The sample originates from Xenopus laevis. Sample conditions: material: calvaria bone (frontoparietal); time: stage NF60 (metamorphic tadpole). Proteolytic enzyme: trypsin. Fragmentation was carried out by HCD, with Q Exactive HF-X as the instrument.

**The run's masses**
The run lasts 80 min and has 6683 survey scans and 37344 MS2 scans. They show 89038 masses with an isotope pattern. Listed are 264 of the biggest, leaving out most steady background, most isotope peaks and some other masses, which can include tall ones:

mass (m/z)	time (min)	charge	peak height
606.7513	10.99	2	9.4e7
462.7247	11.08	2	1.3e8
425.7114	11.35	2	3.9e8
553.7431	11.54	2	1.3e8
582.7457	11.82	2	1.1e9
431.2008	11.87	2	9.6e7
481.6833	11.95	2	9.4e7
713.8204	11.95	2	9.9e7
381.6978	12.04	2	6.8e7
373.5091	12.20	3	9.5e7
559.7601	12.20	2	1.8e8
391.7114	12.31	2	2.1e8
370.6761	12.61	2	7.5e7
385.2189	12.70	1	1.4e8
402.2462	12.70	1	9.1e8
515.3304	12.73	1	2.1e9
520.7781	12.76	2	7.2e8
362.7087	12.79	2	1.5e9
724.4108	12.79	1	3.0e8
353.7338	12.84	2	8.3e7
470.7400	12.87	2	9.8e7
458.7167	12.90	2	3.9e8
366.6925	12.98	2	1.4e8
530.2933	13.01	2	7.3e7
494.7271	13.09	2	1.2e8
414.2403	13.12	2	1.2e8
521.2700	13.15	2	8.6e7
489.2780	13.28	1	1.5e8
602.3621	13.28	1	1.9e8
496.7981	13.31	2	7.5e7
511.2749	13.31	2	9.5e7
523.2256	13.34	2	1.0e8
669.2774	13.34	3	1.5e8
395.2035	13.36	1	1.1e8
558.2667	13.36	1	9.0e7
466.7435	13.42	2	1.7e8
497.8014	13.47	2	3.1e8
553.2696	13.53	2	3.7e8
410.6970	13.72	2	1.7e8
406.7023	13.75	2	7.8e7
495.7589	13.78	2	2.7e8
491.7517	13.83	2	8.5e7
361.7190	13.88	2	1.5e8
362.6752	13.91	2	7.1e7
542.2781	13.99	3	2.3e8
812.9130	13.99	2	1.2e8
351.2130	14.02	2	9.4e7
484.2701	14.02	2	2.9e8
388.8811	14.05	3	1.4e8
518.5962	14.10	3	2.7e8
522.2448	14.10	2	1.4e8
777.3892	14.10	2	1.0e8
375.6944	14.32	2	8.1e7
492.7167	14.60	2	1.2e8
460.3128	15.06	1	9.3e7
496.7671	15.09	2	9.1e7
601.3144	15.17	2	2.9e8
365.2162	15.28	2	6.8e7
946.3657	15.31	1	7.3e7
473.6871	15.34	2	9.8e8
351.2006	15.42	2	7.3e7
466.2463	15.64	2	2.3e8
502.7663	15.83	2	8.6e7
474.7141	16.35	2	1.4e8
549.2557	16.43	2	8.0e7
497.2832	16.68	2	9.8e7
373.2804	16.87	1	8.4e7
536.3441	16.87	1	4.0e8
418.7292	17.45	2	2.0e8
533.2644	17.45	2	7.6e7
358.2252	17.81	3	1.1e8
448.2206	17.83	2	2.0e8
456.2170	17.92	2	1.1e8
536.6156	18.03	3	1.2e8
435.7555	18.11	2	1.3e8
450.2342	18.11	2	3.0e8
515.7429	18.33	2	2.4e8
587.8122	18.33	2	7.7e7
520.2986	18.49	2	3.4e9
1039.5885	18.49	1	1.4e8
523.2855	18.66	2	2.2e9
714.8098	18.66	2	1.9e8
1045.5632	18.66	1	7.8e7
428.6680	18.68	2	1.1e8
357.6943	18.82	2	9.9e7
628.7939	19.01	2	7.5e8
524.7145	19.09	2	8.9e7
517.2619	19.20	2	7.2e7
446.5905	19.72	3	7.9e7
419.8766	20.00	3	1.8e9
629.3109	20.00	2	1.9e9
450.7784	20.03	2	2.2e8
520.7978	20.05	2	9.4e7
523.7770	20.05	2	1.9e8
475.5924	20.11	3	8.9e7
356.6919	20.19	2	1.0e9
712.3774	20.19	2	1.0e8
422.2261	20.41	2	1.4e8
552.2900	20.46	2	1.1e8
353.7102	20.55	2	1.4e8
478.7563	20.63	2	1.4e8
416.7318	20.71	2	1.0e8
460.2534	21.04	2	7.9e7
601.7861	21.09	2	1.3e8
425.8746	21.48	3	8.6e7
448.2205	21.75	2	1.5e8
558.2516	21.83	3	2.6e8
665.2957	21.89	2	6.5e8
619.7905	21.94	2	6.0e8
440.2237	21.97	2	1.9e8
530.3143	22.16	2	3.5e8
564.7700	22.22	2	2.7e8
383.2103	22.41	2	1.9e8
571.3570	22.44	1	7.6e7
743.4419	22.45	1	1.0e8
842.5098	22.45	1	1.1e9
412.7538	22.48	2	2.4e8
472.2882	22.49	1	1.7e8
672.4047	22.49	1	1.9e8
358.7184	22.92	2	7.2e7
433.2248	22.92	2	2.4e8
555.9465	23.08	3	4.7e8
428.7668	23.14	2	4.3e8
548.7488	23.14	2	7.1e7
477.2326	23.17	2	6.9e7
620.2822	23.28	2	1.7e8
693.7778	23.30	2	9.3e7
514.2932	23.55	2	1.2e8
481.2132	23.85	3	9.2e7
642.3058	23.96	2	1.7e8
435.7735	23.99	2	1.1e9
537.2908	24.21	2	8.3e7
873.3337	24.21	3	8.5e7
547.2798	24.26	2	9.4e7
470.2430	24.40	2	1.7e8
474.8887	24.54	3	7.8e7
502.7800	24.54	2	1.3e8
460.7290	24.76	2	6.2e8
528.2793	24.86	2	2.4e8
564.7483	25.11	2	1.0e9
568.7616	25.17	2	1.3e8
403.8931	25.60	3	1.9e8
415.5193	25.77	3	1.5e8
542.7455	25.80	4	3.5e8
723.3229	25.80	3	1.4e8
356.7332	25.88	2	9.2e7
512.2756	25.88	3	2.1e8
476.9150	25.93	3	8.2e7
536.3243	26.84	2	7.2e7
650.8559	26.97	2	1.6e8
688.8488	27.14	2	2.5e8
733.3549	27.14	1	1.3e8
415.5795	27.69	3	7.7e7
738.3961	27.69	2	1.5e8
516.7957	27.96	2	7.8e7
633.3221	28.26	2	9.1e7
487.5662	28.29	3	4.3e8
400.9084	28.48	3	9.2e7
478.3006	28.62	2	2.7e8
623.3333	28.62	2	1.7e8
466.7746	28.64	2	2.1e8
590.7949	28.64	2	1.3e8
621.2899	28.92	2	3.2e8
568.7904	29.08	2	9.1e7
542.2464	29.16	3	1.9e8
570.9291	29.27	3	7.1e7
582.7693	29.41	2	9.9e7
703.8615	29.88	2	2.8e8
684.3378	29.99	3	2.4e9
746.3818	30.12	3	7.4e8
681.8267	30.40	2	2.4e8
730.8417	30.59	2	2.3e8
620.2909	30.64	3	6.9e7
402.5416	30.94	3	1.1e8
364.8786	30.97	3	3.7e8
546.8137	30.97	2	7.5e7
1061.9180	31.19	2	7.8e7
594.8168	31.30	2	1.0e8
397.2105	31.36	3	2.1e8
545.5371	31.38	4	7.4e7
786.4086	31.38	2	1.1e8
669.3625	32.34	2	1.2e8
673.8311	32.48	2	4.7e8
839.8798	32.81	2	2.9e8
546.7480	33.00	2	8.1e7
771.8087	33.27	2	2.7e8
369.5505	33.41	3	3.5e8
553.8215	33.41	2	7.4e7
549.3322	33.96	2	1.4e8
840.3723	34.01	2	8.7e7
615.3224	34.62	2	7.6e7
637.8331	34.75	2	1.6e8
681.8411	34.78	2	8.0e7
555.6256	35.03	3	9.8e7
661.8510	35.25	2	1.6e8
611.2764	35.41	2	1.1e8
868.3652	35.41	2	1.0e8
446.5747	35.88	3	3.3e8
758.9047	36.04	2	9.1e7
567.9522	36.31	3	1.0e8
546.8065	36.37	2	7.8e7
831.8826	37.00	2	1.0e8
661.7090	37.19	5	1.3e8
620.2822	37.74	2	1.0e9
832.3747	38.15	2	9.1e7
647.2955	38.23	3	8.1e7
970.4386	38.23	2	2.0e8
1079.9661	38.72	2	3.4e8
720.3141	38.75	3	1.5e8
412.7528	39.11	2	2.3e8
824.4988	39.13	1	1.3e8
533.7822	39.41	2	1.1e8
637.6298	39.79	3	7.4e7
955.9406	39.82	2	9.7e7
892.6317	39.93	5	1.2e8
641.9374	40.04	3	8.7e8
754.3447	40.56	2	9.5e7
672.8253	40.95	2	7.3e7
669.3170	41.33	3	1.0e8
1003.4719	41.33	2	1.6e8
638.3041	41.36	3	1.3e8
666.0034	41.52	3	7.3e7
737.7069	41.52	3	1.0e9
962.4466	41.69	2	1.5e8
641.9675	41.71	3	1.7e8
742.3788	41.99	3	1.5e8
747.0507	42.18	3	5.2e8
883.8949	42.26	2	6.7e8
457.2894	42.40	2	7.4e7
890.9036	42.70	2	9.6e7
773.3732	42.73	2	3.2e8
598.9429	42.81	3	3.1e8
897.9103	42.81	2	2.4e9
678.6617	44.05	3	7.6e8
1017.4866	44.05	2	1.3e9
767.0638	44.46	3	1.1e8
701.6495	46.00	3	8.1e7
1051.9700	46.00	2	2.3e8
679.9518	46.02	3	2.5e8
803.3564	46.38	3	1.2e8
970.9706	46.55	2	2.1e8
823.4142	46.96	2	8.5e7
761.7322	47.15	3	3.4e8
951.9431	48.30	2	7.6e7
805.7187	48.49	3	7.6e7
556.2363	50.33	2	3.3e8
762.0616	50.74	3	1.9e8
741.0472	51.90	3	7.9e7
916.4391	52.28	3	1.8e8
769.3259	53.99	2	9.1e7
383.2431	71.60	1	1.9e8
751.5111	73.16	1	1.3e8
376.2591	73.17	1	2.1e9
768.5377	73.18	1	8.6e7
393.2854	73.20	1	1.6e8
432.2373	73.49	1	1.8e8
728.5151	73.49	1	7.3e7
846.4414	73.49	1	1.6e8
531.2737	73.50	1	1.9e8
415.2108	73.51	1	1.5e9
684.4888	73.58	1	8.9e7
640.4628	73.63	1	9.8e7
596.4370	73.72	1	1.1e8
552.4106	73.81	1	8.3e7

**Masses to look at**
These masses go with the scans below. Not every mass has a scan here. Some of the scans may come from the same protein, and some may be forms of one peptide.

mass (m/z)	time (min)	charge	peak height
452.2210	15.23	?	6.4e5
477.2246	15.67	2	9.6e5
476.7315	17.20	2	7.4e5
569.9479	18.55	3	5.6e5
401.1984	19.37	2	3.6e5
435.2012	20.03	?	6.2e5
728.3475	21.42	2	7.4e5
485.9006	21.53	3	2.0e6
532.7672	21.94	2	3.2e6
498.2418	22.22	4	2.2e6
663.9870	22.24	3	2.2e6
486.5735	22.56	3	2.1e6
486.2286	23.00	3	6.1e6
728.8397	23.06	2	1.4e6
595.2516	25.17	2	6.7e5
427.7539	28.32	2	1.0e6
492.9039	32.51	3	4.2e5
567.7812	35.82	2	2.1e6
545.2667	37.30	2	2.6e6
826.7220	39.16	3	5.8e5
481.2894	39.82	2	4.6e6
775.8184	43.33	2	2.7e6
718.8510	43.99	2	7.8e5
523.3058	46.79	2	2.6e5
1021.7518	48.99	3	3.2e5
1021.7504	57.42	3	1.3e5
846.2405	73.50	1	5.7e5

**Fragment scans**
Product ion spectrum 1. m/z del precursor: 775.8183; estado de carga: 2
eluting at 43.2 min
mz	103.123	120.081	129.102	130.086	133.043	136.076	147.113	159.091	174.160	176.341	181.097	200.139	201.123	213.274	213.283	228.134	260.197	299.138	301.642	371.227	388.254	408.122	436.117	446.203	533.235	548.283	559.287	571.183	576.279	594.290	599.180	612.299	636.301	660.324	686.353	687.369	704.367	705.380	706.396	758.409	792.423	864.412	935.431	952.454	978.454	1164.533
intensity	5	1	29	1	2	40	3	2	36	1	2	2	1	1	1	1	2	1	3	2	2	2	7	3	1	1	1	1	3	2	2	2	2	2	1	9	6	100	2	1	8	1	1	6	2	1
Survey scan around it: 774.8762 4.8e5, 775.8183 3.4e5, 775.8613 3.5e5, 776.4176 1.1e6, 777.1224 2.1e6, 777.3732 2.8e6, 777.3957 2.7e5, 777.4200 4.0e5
Identified fragments:
y1 147.113
y2 260.197
y3 388.254
y7 792.423
y8 952.454
b3 436.117
b4 599.180
y1-18 129.102
y1-17 130.086
y3-17 371.227
y8-17 935.431
a3 408.122
a4 571.183
internal-PGYQ 446.203
internal-PGYQL 559.287
imm. C(cam) 133.043
imm. Y 136.076
Candidate: C(pyrocam)EYYC(cam)SPGYQLK
Assignment confidence: moderate
Protein: Sushi repeat-containing protein SRPX isoform X1 (srpx.S, A0A8J1MEA1), if the peptide is right

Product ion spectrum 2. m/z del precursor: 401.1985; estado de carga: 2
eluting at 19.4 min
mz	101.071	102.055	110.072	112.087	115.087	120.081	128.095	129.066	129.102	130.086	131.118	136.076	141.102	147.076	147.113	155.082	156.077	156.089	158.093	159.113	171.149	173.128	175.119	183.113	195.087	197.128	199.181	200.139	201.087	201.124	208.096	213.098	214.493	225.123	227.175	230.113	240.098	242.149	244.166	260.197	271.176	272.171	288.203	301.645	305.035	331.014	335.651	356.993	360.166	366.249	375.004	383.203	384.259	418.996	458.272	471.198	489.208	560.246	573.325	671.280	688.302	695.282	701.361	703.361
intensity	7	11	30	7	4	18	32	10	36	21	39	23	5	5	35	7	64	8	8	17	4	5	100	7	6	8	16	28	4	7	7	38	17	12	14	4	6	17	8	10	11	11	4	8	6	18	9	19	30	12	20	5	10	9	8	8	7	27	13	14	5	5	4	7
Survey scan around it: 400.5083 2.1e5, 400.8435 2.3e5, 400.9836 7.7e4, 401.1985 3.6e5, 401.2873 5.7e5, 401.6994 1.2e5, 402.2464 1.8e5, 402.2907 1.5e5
Identified fragments:
y1 156.077
y2 213.098
y3 360.166
y4 489.208
y5 560.246
y6 688.302
b2 242.149
y2-18 195.087
y4-18 471.198
y6-17 671.280
y6-18(2+) 335.651
b2-17 225.123
imm. Q 101.071
imm. E 102.055
imm. H 110.072
imm. F 120.081
Candidate: LQAEFGH
Assignment confidence: very high
Protein: Sushi repeat-containing protein SRPX isoform X1 (srpx.S, A0A8J1MEA1)

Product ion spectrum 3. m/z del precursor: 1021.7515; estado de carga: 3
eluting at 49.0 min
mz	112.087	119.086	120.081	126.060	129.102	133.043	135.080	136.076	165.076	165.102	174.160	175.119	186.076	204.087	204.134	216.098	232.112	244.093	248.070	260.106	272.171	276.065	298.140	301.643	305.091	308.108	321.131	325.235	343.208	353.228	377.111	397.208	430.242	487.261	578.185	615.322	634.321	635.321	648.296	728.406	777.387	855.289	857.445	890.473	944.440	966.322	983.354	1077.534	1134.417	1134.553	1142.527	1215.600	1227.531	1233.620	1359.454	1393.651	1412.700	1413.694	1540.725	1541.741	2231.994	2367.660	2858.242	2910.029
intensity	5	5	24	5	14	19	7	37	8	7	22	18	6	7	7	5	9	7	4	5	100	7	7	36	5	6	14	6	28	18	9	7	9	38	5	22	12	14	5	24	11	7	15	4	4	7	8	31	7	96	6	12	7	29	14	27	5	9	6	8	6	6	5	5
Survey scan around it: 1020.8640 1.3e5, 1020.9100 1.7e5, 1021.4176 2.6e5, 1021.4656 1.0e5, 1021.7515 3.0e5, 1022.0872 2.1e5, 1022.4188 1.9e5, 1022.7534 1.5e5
Identified fragments:
y1 175.119
y3 343.208
y4 430.242
y5 487.261
y6 615.322
y7 728.406
y8 857.445
y10 1077.534
y11 1134.553
y12 1233.620
y13 1393.651
y14 1540.725
b2 248.070
b3 305.091
b6 578.185
b8 855.289
b10 983.354
b13 1359.454
y12-18 1215.600
b10-17 966.322
a1 133.043
internal-SGA 216.098
internal-C(cam)V-28 232.112
internal-C(cam)V 260.106
internal-C(cam)D 276.065
internal-FC(cam) 308.108
internal-TC(cam)D 377.111
imm. R-17 112.087
imm. F 120.081
imm. Y 136.076
y14 13C 1541.741
Candidate: C(cam)SGASDNYGATC(cam)DYFC(cam)VGGYELQGSPAR via the M+1 peak
Assignment confidence: very high
Protein: Sushi repeat-containing protein SRPX isoform X1 (srpx.S, A0A8J1MEA1)

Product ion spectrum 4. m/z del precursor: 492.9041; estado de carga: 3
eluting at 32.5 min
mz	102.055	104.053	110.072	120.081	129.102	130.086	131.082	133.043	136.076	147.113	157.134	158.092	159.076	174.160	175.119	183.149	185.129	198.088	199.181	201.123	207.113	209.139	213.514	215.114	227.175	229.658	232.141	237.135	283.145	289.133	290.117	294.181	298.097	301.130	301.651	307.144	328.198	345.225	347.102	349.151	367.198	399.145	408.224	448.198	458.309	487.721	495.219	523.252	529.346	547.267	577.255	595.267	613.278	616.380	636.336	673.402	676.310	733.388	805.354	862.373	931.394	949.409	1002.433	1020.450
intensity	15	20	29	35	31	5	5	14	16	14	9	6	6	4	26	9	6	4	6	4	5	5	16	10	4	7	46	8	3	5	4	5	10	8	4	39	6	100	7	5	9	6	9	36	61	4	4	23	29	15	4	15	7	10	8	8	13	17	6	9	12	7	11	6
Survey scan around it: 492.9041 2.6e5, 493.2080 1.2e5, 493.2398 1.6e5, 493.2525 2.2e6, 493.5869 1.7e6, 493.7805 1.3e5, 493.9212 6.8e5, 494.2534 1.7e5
Identified fragments:
y1 147.113
y2 294.181
y4 408.224
y5 523.252
y6 636.336
y7 733.388
y7(2+) 367.198
b2 298.097
b3 399.145
b5 613.278
b5(2+) 307.144
y1-18 129.102
y1-17 130.086
b5-18 595.267
a1 133.043
imm. M 104.053
imm. H 110.072
imm. F 120.081
Candidate: C(cam)HTLTMPLN(deam)GGFK
Assignment confidence: very high
Protein: Sushi repeat-containing protein SRPX isoform X1 (srpx.S, A0A8J1MEA1)

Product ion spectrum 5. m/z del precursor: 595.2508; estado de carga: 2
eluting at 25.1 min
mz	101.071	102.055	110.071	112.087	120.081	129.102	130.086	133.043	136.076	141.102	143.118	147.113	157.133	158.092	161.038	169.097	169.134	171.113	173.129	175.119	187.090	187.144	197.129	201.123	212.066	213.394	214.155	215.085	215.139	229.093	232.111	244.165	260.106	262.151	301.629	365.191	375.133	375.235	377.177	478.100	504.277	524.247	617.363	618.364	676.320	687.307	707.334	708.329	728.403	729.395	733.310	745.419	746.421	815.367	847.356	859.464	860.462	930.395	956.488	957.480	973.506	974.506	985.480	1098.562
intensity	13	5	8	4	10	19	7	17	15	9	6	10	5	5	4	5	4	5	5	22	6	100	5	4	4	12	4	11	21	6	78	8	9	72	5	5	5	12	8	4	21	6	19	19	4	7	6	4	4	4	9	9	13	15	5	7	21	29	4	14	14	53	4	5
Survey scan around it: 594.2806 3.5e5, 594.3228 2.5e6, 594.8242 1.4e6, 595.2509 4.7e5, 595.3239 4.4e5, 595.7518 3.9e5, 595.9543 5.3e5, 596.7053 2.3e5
Identified fragments:
y1 175.119
y2 262.151
y3 377.177
y4 524.247
y5 687.307
y7 815.367
y8 930.395
b2 260.106
b3 375.133
y1-17 158.092
a1 133.043
a2 232.111
imm. R-17 112.087
imm. F 120.081
imm. Y 136.076
Candidate: C(cam)VDGAYFN(deam)SR
Assignment confidence: very high
Protein: Sushi repeat-containing protein SRPX isoform X1 (srpx.S, A0A8J1MEA1)

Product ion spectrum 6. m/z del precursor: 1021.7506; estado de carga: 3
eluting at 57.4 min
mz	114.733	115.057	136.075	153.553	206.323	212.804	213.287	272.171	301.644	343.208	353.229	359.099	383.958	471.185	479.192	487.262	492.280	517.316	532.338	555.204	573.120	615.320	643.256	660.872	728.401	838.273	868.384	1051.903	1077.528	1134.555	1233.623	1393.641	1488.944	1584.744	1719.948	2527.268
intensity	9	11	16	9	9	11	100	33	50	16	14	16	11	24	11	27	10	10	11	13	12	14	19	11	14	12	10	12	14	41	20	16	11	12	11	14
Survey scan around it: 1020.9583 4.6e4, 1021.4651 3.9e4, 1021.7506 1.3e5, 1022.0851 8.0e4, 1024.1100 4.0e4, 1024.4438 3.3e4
Identified fragments:
y3 343.208
y5 487.262
y6 615.320
y7 728.401
y10 1077.528
y11 1134.555
y12 1233.623
y13 1393.641
b8-17 838.273
imm. Y 136.075
Candidate: C(cam)SGASDNYGATC(cam)DYFC(cam)VGGYELQGSPAR via the M+1 peak
Assignment confidence: high
Protein: Sushi repeat-containing protein SRPX isoform X1 (srpx.S, A0A8J1MEA1)

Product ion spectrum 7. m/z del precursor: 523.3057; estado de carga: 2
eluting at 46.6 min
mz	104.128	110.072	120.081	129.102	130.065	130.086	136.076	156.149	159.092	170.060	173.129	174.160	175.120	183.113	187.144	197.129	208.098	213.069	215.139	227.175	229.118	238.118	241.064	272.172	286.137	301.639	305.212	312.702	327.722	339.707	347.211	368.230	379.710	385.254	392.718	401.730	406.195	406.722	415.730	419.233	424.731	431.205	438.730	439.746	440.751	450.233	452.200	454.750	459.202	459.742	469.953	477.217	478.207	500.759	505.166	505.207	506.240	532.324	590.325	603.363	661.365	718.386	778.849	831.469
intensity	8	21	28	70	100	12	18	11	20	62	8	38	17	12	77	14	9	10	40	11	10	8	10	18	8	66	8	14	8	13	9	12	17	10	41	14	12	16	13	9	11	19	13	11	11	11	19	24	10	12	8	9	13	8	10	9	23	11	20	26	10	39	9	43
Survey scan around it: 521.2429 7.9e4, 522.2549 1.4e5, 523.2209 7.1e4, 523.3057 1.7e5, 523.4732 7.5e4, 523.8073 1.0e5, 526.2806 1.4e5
Identified fragments:
y1 175.120
y3 385.254
y4 532.324
y5 603.363
y6 718.386
y7 831.469
b2 215.139
b6 661.365
y3-17 368.230
b2-18 197.129
a2 187.144
imm. F 120.081
Candidate: TLIDAFPLR
Assignment confidence: very high
Protein: Sushi repeat-containing protein SRPX isoform X1 (srpx.S, A0A8J1MEA1)

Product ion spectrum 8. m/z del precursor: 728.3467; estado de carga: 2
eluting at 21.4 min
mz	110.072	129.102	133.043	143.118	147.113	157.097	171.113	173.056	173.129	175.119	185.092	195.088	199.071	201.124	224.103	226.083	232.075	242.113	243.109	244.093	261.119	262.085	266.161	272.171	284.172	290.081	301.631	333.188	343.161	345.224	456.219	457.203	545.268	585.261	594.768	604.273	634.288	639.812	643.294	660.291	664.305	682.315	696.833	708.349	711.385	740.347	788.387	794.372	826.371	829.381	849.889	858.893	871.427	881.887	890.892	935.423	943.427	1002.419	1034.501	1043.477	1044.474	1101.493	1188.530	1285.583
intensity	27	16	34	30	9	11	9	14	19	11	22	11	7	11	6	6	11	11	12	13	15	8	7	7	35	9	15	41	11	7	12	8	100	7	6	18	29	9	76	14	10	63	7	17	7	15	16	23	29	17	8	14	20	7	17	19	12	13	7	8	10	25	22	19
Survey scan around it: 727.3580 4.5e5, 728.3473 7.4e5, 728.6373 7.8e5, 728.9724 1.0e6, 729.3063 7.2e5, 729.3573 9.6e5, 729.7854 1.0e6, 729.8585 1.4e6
Identified fragments:
y1 147.113
y2 284.172
y4 456.219
y5 585.261
y6 682.315
y7 829.381
y8 943.427
y9 1044.474
y10 1101.493
y11 1188.530
y11(2+) 594.768
y12 1285.583
y12(2+) 643.294
b2 171.113
b9 871.427
y1-18 129.102
y2-18 266.161
y6-18 664.305
y12-18(2+) 634.288
a2 143.118
internal-PSG-18 224.103
internal-PSG 242.113
internal-PSGT 343.161
internal-PSGTN 457.203
internal-PSGTNF 604.273
imm. H 110.072
Candidate: GLPSGTNFPEGDHK
Assignment confidence: very high
Protein: Sushi repeat-containing protein SRPX isoform X1 (srpx.S, A0A8J1MEA1)

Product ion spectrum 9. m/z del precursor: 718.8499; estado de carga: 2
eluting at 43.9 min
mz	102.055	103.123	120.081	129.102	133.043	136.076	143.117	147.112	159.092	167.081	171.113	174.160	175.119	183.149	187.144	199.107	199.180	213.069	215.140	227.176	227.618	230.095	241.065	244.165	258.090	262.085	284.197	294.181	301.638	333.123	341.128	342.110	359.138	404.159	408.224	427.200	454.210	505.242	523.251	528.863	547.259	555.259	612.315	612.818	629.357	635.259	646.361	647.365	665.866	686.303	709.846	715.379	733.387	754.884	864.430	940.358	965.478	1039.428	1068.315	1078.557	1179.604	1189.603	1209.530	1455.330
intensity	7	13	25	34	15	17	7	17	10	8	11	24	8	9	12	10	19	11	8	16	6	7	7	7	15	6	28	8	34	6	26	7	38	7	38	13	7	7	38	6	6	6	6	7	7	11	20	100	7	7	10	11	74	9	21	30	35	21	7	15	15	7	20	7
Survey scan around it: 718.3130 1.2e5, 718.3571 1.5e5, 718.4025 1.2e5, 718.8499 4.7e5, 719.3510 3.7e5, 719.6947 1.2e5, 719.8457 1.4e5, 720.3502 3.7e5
Identified fragments:
y1 147.112
y2 294.181
y4 408.224
y5 523.251
y7 733.387
y8 864.430
y9 965.478
y10 1078.557
y11 1179.604
b2 258.090
b3 359.138
y1-18 129.102
b3-18 341.128
b4-18 454.210
b5-18 555.259
b6-18 686.303
a1 133.043
a2 230.095
precursor-18(2+) 709.846
imm. F 120.081
Candidate: C(cam)PTLTMPLN(deam)GGFK
Assignment confidence: very high
Protein: a variant or close relative of Sushi repeat-containing protein SRPX isoform X1 (srpx.S, A0A8J1MEA1)

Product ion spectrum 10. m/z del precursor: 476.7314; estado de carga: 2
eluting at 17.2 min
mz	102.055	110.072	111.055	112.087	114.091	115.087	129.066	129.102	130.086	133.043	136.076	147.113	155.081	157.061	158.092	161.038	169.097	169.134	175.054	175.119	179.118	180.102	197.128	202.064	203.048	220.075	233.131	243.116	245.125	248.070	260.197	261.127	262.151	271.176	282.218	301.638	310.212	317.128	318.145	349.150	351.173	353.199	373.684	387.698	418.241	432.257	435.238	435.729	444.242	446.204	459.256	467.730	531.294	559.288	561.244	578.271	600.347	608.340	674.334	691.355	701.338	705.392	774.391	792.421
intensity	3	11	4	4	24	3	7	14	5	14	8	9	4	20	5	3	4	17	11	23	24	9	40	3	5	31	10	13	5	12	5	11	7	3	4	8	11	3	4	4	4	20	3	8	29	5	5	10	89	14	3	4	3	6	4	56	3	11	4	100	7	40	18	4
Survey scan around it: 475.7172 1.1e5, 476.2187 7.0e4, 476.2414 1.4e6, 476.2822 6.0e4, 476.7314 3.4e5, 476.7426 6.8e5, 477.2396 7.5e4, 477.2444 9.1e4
Identified fragments:
y1 147.113
y2 260.197
y5 608.340
y6 705.392
y6(2+) 353.199
y7 792.421
b2 248.070
y1-18 129.102
y1-17 130.086
a1 133.043
a2 220.075
a3 317.128
precursor-18(2+) 467.730
imm. Y 136.076
Candidate: C(cam)SPGYQLK
Assignment confidence: very high
Protein: Sushi repeat-containing protein SRPX isoform X1 (srpx.S, A0A8J1MEA1)

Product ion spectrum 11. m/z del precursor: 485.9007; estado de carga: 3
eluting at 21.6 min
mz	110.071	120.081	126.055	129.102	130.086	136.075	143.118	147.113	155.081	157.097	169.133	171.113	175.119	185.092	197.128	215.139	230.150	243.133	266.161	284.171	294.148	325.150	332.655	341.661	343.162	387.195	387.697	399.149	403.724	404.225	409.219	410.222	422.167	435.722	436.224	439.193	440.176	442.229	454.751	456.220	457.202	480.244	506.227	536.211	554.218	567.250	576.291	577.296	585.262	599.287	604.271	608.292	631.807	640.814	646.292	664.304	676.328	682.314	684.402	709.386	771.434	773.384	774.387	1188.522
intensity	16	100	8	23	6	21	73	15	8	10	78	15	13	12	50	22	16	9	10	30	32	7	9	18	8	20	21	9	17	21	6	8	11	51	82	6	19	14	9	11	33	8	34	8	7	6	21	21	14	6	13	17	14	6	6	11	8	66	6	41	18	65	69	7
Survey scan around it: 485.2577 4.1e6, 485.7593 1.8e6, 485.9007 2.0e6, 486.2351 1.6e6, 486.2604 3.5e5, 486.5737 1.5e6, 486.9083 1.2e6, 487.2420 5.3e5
The same neutral mass as scan 8, in a different charge state and at about the same time. Shared peaks include that scan's b2, y1, y2, y4, y5, y6 and y11.
Identified fragments:
y1 147.113
y2 284.171
y4 456.220
y5 585.262
y6 682.314
y6(2+) 341.661
y11 1188.522
b2 171.113
y1-18 129.102
y1-17 130.086
y2-18 266.161
y4-17 439.193
y5-18 567.250
y6-18 664.304
y6-18(2+) 332.655
b13-18(2+) 646.292
a2 143.118
internal-PSGT 343.162
internal-PEGD 399.149
internal-PSGTN 457.202
internal-PEGDH 536.211
internal-PSGTNF 604.271
imm. H 110.071
imm. F 120.081
Candidate: GLPSGTNFPEGDHK
Assignment confidence: very high
Protein: Sushi repeat-containing protein SRPX isoform X1 (srpx.S, A0A8J1MEA1)

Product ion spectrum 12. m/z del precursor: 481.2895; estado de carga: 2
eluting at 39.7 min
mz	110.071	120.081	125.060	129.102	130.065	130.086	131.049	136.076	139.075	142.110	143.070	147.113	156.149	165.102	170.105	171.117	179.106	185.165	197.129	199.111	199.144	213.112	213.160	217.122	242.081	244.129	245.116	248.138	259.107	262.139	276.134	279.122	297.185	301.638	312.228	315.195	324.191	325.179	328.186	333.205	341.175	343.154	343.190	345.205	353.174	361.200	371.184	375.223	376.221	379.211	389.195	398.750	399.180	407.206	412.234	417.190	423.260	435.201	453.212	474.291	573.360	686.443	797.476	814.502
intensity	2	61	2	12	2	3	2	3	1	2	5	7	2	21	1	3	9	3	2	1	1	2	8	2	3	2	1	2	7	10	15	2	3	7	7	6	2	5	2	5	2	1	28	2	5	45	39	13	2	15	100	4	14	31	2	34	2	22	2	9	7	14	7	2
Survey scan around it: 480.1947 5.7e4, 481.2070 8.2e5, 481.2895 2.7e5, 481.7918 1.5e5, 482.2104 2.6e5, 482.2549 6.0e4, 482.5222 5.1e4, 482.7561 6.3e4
Identified fragments:
y1 147.113
y2 262.139
y3 375.223
y4 474.291
y5 573.360
y6 686.443
y7 814.502
b2 276.134
y1-18 129.102
y1-17 130.086
y2-18 244.129
y7-17 797.476
y7-18(2+) 398.750
b2-17 259.107
a2 248.138
internal-LVV 312.228
internal-VLD 328.186
imm. F 120.081
Candidate: FQLVVLDK
Assignment confidence: very high
Protein: Sushi repeat-containing protein SRPX isoform X1 (srpx.S, A0A8J1MEA1)

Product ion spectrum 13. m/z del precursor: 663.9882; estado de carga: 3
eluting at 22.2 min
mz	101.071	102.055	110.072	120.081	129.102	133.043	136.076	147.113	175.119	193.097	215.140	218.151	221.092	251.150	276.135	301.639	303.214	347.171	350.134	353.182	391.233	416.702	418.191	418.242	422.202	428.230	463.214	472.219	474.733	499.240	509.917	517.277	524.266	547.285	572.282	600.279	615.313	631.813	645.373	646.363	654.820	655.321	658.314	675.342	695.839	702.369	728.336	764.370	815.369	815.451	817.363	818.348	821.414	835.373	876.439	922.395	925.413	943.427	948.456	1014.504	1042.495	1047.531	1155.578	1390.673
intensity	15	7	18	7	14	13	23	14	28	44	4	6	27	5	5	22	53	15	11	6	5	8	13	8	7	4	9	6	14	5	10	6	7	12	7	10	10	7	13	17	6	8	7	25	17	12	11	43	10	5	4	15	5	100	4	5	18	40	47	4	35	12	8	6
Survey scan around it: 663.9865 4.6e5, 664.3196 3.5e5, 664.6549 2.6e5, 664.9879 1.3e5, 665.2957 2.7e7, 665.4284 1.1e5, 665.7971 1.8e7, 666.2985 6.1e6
Identified fragments:
y1 175.119
y2 303.214
y3 418.242
y4 547.285
y5 675.342
y6 835.373
y6(2+) 418.191
y7 948.456
y7(2+) 474.733
y8 1047.531
y8(2+) 524.266
y10(2+) 631.813
y12 1390.673
y12(2+) 695.839
y13(2+) 764.370
b2 221.092
b3 350.134
b4 463.214
b5 600.279
b7 728.336
b8 815.369
b9 943.427
b9(2+) 472.219
b10 1042.495
b11 1155.578
b12(2+) 658.314
y6-18 817.363
y6-17 818.348
b9-18 925.413
a2 193.097
a5 572.282
a10 1014.504
internal-LH 251.150
imm. Q 101.071
imm. E 102.055
imm. H 110.072
imm. C(cam) 133.043
imm. Y 136.076
Candidate: GYELHGASQVIC(cam)QEDKR
Assignment confidence: very high
Protein: Sushi repeat-containing protein SRPX isoform X1 (srpx.S, A0A8J1MEA1)

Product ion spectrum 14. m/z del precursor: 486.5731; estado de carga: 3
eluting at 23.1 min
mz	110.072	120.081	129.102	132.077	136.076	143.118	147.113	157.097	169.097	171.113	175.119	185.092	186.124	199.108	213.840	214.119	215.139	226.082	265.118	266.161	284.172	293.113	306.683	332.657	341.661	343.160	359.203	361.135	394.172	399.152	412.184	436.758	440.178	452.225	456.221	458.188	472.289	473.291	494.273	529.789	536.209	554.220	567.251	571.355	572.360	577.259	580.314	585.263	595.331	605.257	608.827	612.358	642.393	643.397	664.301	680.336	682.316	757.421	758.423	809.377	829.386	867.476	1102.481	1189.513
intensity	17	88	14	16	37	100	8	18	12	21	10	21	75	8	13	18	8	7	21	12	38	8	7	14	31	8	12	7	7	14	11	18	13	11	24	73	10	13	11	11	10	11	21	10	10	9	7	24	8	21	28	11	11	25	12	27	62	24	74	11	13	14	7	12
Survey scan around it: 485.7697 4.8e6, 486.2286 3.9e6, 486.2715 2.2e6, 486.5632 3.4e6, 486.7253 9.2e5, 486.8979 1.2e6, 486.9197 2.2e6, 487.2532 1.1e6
Identified fragments:
y1 147.113
y2 284.172
y4 456.221
y5 585.263
y6 682.316
y6(2+) 341.661
y7 829.386
b2 171.113
y1-18 129.102
y2-18 266.161
y5-18 567.251
y6-18 664.301
y6-18(2+) 332.657
a2 143.118
internal-PSGT 343.160
internal-PEGD 399.152
internal-PEGDH 536.209
imm. H 110.072
imm. F 120.081
Candidate: GLPSGTNFPEGDHK via the M+2 peak
Assignment confidence: moderate
Competing matches: GLPSGTN(deam)FPEGDHK via the M+1 peak - very low
Protein: Sushi repeat-containing protein SRPX isoform X1 (srpx.S, A0A8J1MEA1)

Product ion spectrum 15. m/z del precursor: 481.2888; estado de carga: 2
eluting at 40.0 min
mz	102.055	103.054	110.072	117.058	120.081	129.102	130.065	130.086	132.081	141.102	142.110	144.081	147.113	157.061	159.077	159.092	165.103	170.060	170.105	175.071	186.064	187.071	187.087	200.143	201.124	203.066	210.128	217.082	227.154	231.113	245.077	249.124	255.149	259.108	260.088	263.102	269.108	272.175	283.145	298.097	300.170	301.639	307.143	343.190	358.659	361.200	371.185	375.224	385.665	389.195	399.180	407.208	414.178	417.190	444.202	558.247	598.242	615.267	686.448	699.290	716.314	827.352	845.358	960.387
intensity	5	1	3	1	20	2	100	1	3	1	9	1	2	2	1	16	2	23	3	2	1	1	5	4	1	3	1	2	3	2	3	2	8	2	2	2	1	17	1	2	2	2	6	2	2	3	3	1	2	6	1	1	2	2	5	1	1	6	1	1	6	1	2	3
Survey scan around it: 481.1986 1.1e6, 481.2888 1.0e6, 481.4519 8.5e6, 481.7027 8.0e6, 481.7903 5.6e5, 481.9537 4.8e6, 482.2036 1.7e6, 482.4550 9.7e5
Same precursor as scan 12 and at about the same time. Shared peaks include scan 12's y1, y3 and y6.
Identified fragments:
y1 147.113
y3 375.224
y6 686.448
y1-18 129.102
y1-17 130.086
b2-17 259.108
imm. F 120.081
Candidate: FQLVVLDK
Assignment confidence: high
Protein: Sushi repeat-containing protein SRPX isoform X1 (srpx.S, A0A8J1MEA1)

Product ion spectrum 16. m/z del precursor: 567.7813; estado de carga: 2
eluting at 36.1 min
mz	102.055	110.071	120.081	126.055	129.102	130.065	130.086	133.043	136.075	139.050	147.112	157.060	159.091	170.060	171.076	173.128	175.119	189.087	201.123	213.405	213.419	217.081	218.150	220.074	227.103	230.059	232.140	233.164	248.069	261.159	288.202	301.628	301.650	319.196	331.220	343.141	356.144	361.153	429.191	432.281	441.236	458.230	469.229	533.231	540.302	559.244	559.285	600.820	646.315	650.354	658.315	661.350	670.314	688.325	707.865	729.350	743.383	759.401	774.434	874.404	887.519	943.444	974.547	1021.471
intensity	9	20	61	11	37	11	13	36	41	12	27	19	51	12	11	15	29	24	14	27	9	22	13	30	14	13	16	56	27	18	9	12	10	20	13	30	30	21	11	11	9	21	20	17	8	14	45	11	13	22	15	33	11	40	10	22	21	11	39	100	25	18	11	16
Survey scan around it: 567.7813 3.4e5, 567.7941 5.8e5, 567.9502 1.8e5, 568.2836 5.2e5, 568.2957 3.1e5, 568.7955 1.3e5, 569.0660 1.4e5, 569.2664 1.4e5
Identified fragments:
y1 175.119
y2 232.140
y5 559.285
y6 688.325
y7 874.404
y8 1021.471
b2 261.159
y6-18 670.314
y7-17(2+) 429.191
a2 233.164
imm. E 102.055
imm. F 120.081
imm. W 159.091
Candidate: IFWETPEGR
Assignment confidence: very high
Protein: Sushi repeat-containing protein SRPX isoform X1 (srpx.S, A0A8J1MEA1)

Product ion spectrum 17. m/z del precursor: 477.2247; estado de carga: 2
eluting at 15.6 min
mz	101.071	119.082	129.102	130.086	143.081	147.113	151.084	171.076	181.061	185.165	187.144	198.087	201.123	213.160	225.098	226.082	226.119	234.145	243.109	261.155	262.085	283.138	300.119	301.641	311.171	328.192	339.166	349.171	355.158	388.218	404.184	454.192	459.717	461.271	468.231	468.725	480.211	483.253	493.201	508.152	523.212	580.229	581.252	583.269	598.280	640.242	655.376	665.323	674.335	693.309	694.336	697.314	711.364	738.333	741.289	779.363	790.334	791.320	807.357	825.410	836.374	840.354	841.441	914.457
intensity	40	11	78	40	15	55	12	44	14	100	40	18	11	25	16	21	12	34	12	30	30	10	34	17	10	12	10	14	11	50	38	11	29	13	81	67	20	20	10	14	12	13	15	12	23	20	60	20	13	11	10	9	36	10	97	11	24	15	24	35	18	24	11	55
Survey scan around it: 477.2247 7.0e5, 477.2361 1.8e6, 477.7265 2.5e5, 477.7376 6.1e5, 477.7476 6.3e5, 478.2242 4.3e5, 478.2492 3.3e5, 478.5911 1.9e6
Identified fragments:
y1 147.113
y2 234.145
y3 349.171
y4 480.211
y5 640.242
y6 741.289
y7 840.354
b2 213.160
y1-18 129.102
y1-17 130.086
a2 185.165
internal-TC(cam)MD 508.152
Candidate: IVTC(cam)MDSK
Assignment confidence: very high
Protein: Sushi repeat-containing protein SRPX isoform X1 (srpx.S, A0A8J1MEA1)

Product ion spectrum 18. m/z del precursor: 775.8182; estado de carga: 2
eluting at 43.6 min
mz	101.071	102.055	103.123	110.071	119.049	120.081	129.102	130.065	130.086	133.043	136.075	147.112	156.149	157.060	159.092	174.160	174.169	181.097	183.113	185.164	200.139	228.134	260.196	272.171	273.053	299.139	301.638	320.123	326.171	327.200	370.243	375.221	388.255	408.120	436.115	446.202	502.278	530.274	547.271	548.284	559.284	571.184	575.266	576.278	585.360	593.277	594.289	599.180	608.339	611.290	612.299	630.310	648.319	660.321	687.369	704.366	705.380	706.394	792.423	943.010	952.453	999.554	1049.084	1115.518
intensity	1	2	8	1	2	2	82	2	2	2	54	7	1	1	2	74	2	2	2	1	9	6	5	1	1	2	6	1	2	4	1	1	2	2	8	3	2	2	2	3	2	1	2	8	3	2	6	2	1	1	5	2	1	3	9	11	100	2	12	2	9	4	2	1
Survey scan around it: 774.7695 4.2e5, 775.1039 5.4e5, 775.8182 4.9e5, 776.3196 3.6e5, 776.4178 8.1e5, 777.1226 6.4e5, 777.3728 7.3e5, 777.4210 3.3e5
Relative to scan 10, this peptide measures about 598.17 Da heavier. Recurring here: scan 10's y1, y2, y5 and y7.
Identified fragments:
y1 147.112
y2 260.196
y3 388.255
y5 608.339
y7 792.423
y8 952.453
y9 1115.518
b2 273.053
b3 436.115
b4 599.180
y1-18 129.102
y1-17 130.086
y3-18 370.243
a3 408.120
a4 571.184
internal-PGYQ 446.202
internal-PGYQL 559.284
imm. Q 101.071
imm. E 102.055
imm. C(cam) 133.043
imm. Y 136.075
Candidate: C(pyrocam)EYYC(cam)SPGYQLK
Assignment confidence: moderate
Protein: Sushi repeat-containing protein SRPX isoform X1 (srpx.S, A0A8J1MEA1), if the peptide is right

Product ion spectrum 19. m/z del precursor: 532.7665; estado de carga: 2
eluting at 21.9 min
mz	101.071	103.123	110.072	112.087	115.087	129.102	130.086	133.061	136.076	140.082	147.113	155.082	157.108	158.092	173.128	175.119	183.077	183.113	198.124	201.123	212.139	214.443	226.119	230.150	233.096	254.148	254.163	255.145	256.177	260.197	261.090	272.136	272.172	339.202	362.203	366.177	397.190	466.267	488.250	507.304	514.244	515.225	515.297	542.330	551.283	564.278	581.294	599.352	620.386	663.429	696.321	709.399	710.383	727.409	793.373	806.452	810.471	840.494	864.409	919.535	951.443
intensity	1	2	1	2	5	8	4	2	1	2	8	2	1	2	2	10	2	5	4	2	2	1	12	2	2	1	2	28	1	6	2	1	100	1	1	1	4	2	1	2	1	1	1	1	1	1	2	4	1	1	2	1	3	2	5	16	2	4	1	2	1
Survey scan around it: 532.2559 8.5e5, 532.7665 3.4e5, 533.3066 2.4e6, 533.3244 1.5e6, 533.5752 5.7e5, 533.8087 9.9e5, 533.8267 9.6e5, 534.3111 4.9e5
Identified fragments:
y1 147.113
y4 466.267
y5 581.294
y6 696.321
y7 793.373
y7(2+) 397.190
y8 864.409
y9 951.443
b2 201.123
y1-18 129.102
y1-17 130.086
b2-18 183.113
b3-18 254.148
a2 173.128
imm. Y 136.076
Candidate: LSAPDN(deam)GYVK
Assignment confidence: high
Protein: Sushi repeat-containing protein SRPX isoform X1 (srpx.S, A0A8J1MEA1)

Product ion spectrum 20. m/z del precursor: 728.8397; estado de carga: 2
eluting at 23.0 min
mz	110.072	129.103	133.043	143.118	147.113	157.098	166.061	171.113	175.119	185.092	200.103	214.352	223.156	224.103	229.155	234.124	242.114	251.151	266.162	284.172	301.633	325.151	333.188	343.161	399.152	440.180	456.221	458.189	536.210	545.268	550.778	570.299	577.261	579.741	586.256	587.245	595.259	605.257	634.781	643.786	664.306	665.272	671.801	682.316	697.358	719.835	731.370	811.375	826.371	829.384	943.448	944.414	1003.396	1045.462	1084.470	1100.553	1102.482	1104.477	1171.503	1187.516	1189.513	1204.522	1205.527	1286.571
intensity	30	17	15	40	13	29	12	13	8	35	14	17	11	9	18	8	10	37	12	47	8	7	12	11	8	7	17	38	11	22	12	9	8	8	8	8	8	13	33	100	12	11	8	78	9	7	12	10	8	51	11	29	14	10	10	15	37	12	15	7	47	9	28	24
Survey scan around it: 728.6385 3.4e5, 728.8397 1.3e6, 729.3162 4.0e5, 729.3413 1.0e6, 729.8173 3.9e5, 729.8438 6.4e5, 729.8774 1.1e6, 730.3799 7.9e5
Identified fragments:
y1 147.113
y2 284.172
y4 456.221
y6 682.316
y7 829.384
y8 944.414
y9 1045.462
y10 1102.482
y11 1189.513
y11(2+) 595.259
y12 1286.571
y12(2+) 643.786
b2 171.113
y1-18 129.103
y2-18 266.162
y6-18 664.306
y7-18 811.375
y10-18 1084.470
y11-18 1171.503
y11-18(2+) 586.256
y12-18(2+) 634.781
a2 143.118
precursor-18(2+) 719.835
internal-PS-28 157.098
internal-PS 185.092
internal-PSG-18 224.103
internal-PSG 242.114
internal-PSGT 343.161
internal-PEGD 399.152
internal-PSGTD 458.189
internal-PEGDH 536.210
internal-PSGTDF 605.257
imm. H 110.072
Candidate: GLPSGTDFPEGDHK
Assignment confidence: very high
Protein: Sushi repeat-containing protein SRPX isoform X1 (srpx.S, A0A8J1MEA1) (or a close relative)

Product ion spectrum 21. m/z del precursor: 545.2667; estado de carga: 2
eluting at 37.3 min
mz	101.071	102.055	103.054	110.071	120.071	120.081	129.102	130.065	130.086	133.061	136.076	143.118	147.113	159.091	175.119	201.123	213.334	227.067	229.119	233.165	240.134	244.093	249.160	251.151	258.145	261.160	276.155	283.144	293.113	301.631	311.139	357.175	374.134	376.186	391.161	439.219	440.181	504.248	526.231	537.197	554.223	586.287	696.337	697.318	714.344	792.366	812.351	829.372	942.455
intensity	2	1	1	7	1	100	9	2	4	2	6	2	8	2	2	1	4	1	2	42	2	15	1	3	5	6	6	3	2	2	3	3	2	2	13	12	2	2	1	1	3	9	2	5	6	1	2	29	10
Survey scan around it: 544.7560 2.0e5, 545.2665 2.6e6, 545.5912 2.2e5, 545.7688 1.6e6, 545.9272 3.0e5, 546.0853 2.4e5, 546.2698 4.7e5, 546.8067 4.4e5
Identified fragments:
y1 147.113
y2 276.155
y3 439.219
y4 586.287
y5 714.344
y6 829.372
y7 942.455
b2 261.160
b3 376.186
b4 504.248
y1-18 129.102
y1-17 130.086
y2-18 258.145
y5-18 696.337
y5-17 697.318
y6-17 812.351
a2 233.165
internal-LD-28 201.123
internal-LD 229.119
internal-DQ 244.093
internal-FY-28 283.144
internal-YE 293.113
internal-FY 311.139
internal-LDQ 357.175
internal-DQF 391.161
internal-FYE 440.181
internal-DQFY 554.223
imm. Q 101.071
imm. E 102.055
imm. F 120.081
imm. Y 136.076
Candidate: FLDQFYEK
Assignment confidence: very high
Protein: Sushi repeat-containing protein SRPX isoform X1 (srpx.S, A0A8J1MEA1)

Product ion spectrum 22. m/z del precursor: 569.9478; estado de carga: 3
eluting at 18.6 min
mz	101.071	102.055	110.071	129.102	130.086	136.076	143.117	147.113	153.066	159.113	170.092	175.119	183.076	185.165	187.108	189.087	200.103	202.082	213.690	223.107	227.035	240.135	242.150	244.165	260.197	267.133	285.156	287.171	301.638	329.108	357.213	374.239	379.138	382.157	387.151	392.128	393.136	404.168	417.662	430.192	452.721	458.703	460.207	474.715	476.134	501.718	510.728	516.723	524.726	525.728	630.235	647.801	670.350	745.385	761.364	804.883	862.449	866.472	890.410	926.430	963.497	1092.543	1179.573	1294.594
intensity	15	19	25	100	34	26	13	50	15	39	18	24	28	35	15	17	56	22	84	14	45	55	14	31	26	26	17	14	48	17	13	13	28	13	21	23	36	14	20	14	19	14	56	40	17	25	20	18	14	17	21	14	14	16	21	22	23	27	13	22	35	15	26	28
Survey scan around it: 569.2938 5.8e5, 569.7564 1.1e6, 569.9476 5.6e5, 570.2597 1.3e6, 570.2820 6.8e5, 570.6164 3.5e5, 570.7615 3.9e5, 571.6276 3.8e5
Identified fragments:
y1 147.113
y7 862.449
y8 963.497
y9 1092.543
y10 1179.573
y11 1294.594
y11(2+) 647.801
y14(2+) 761.364
y15(2+) 804.883
b2 187.108
y1-18 129.102
y1-17 130.086
a2 159.113
imm. E 102.055
Candidate: VSGGLDSETDEETIKK
Assignment confidence: very high
Protein: Periostin (postn.L, A0A8J0UH42)

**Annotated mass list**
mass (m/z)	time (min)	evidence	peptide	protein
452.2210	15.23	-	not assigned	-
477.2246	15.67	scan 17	IVTC(cam)MDSK	srpx.S
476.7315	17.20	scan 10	C(cam)SPGYQLK	srpx.S
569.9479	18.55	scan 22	VSGGLDSETDEETIKK	postn.L
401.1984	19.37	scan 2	LQAEFGH	srpx.S
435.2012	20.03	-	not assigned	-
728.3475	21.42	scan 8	GLPSGTNFPEGDHK	srpx.S
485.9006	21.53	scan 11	GLPSGTNFPEGDHK	srpx.S
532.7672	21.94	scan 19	LSAPDN(deam)GYVK	srpx.S
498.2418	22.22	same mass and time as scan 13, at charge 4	GYELHGASQVIC(cam)QEDKR	srpx.S
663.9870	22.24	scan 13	GYELHGASQVIC(cam)QEDKR	srpx.S
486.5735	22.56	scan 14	GLPSGTNFPEGDHK via the M+2 peak (uncertain)	srpx.S
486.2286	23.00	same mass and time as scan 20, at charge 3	GLPSGTDFPEGDHK	srpx.S (or a close relative)
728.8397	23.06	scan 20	GLPSGTDFPEGDHK	srpx.S (or a close relative)
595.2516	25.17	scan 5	C(cam)VDGAYFN(deam)SR	srpx.S
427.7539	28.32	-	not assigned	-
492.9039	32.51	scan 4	C(cam)HTLTMPLN(deam)GGFK	srpx.S
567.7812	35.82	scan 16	IFWETPEGR	srpx.S
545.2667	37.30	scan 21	FLDQFYEK	srpx.S
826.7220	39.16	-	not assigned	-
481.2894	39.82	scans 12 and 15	FQLVVLDK	srpx.S
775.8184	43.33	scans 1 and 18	C(pyrocam)EYYC(cam)SPGYQLK (uncertain)	srpx.S, if the peptide is right
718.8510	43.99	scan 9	C(cam)PTLTMPLN(deam)GGFK	a variant or close relative of srpx.S
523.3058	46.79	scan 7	TLIDAFPLR	srpx.S
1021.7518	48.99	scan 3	C(cam)SGASDNYGATC(cam)DYFC(cam)VGGYELQGSPAR via the M+1 peak	srpx.S
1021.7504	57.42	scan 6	C(cam)SGASDNYGATC(cam)DYFC(cam)VGGYELQGSPAR via the M+1 peak	srpx.S
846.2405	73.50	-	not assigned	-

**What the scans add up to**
- Scans 2, 3, 4, 5, 6, 7, 8, 9, 10, 11, 12, 13, 14, 15, 16, 17, 19, 20 and 21: 15 peptides of Sushi repeat-containing protein SRPX isoform X1 (srpx.S, A0A8J1MEA1) or of its close relatives. Scans 1 and 18 may belong here too.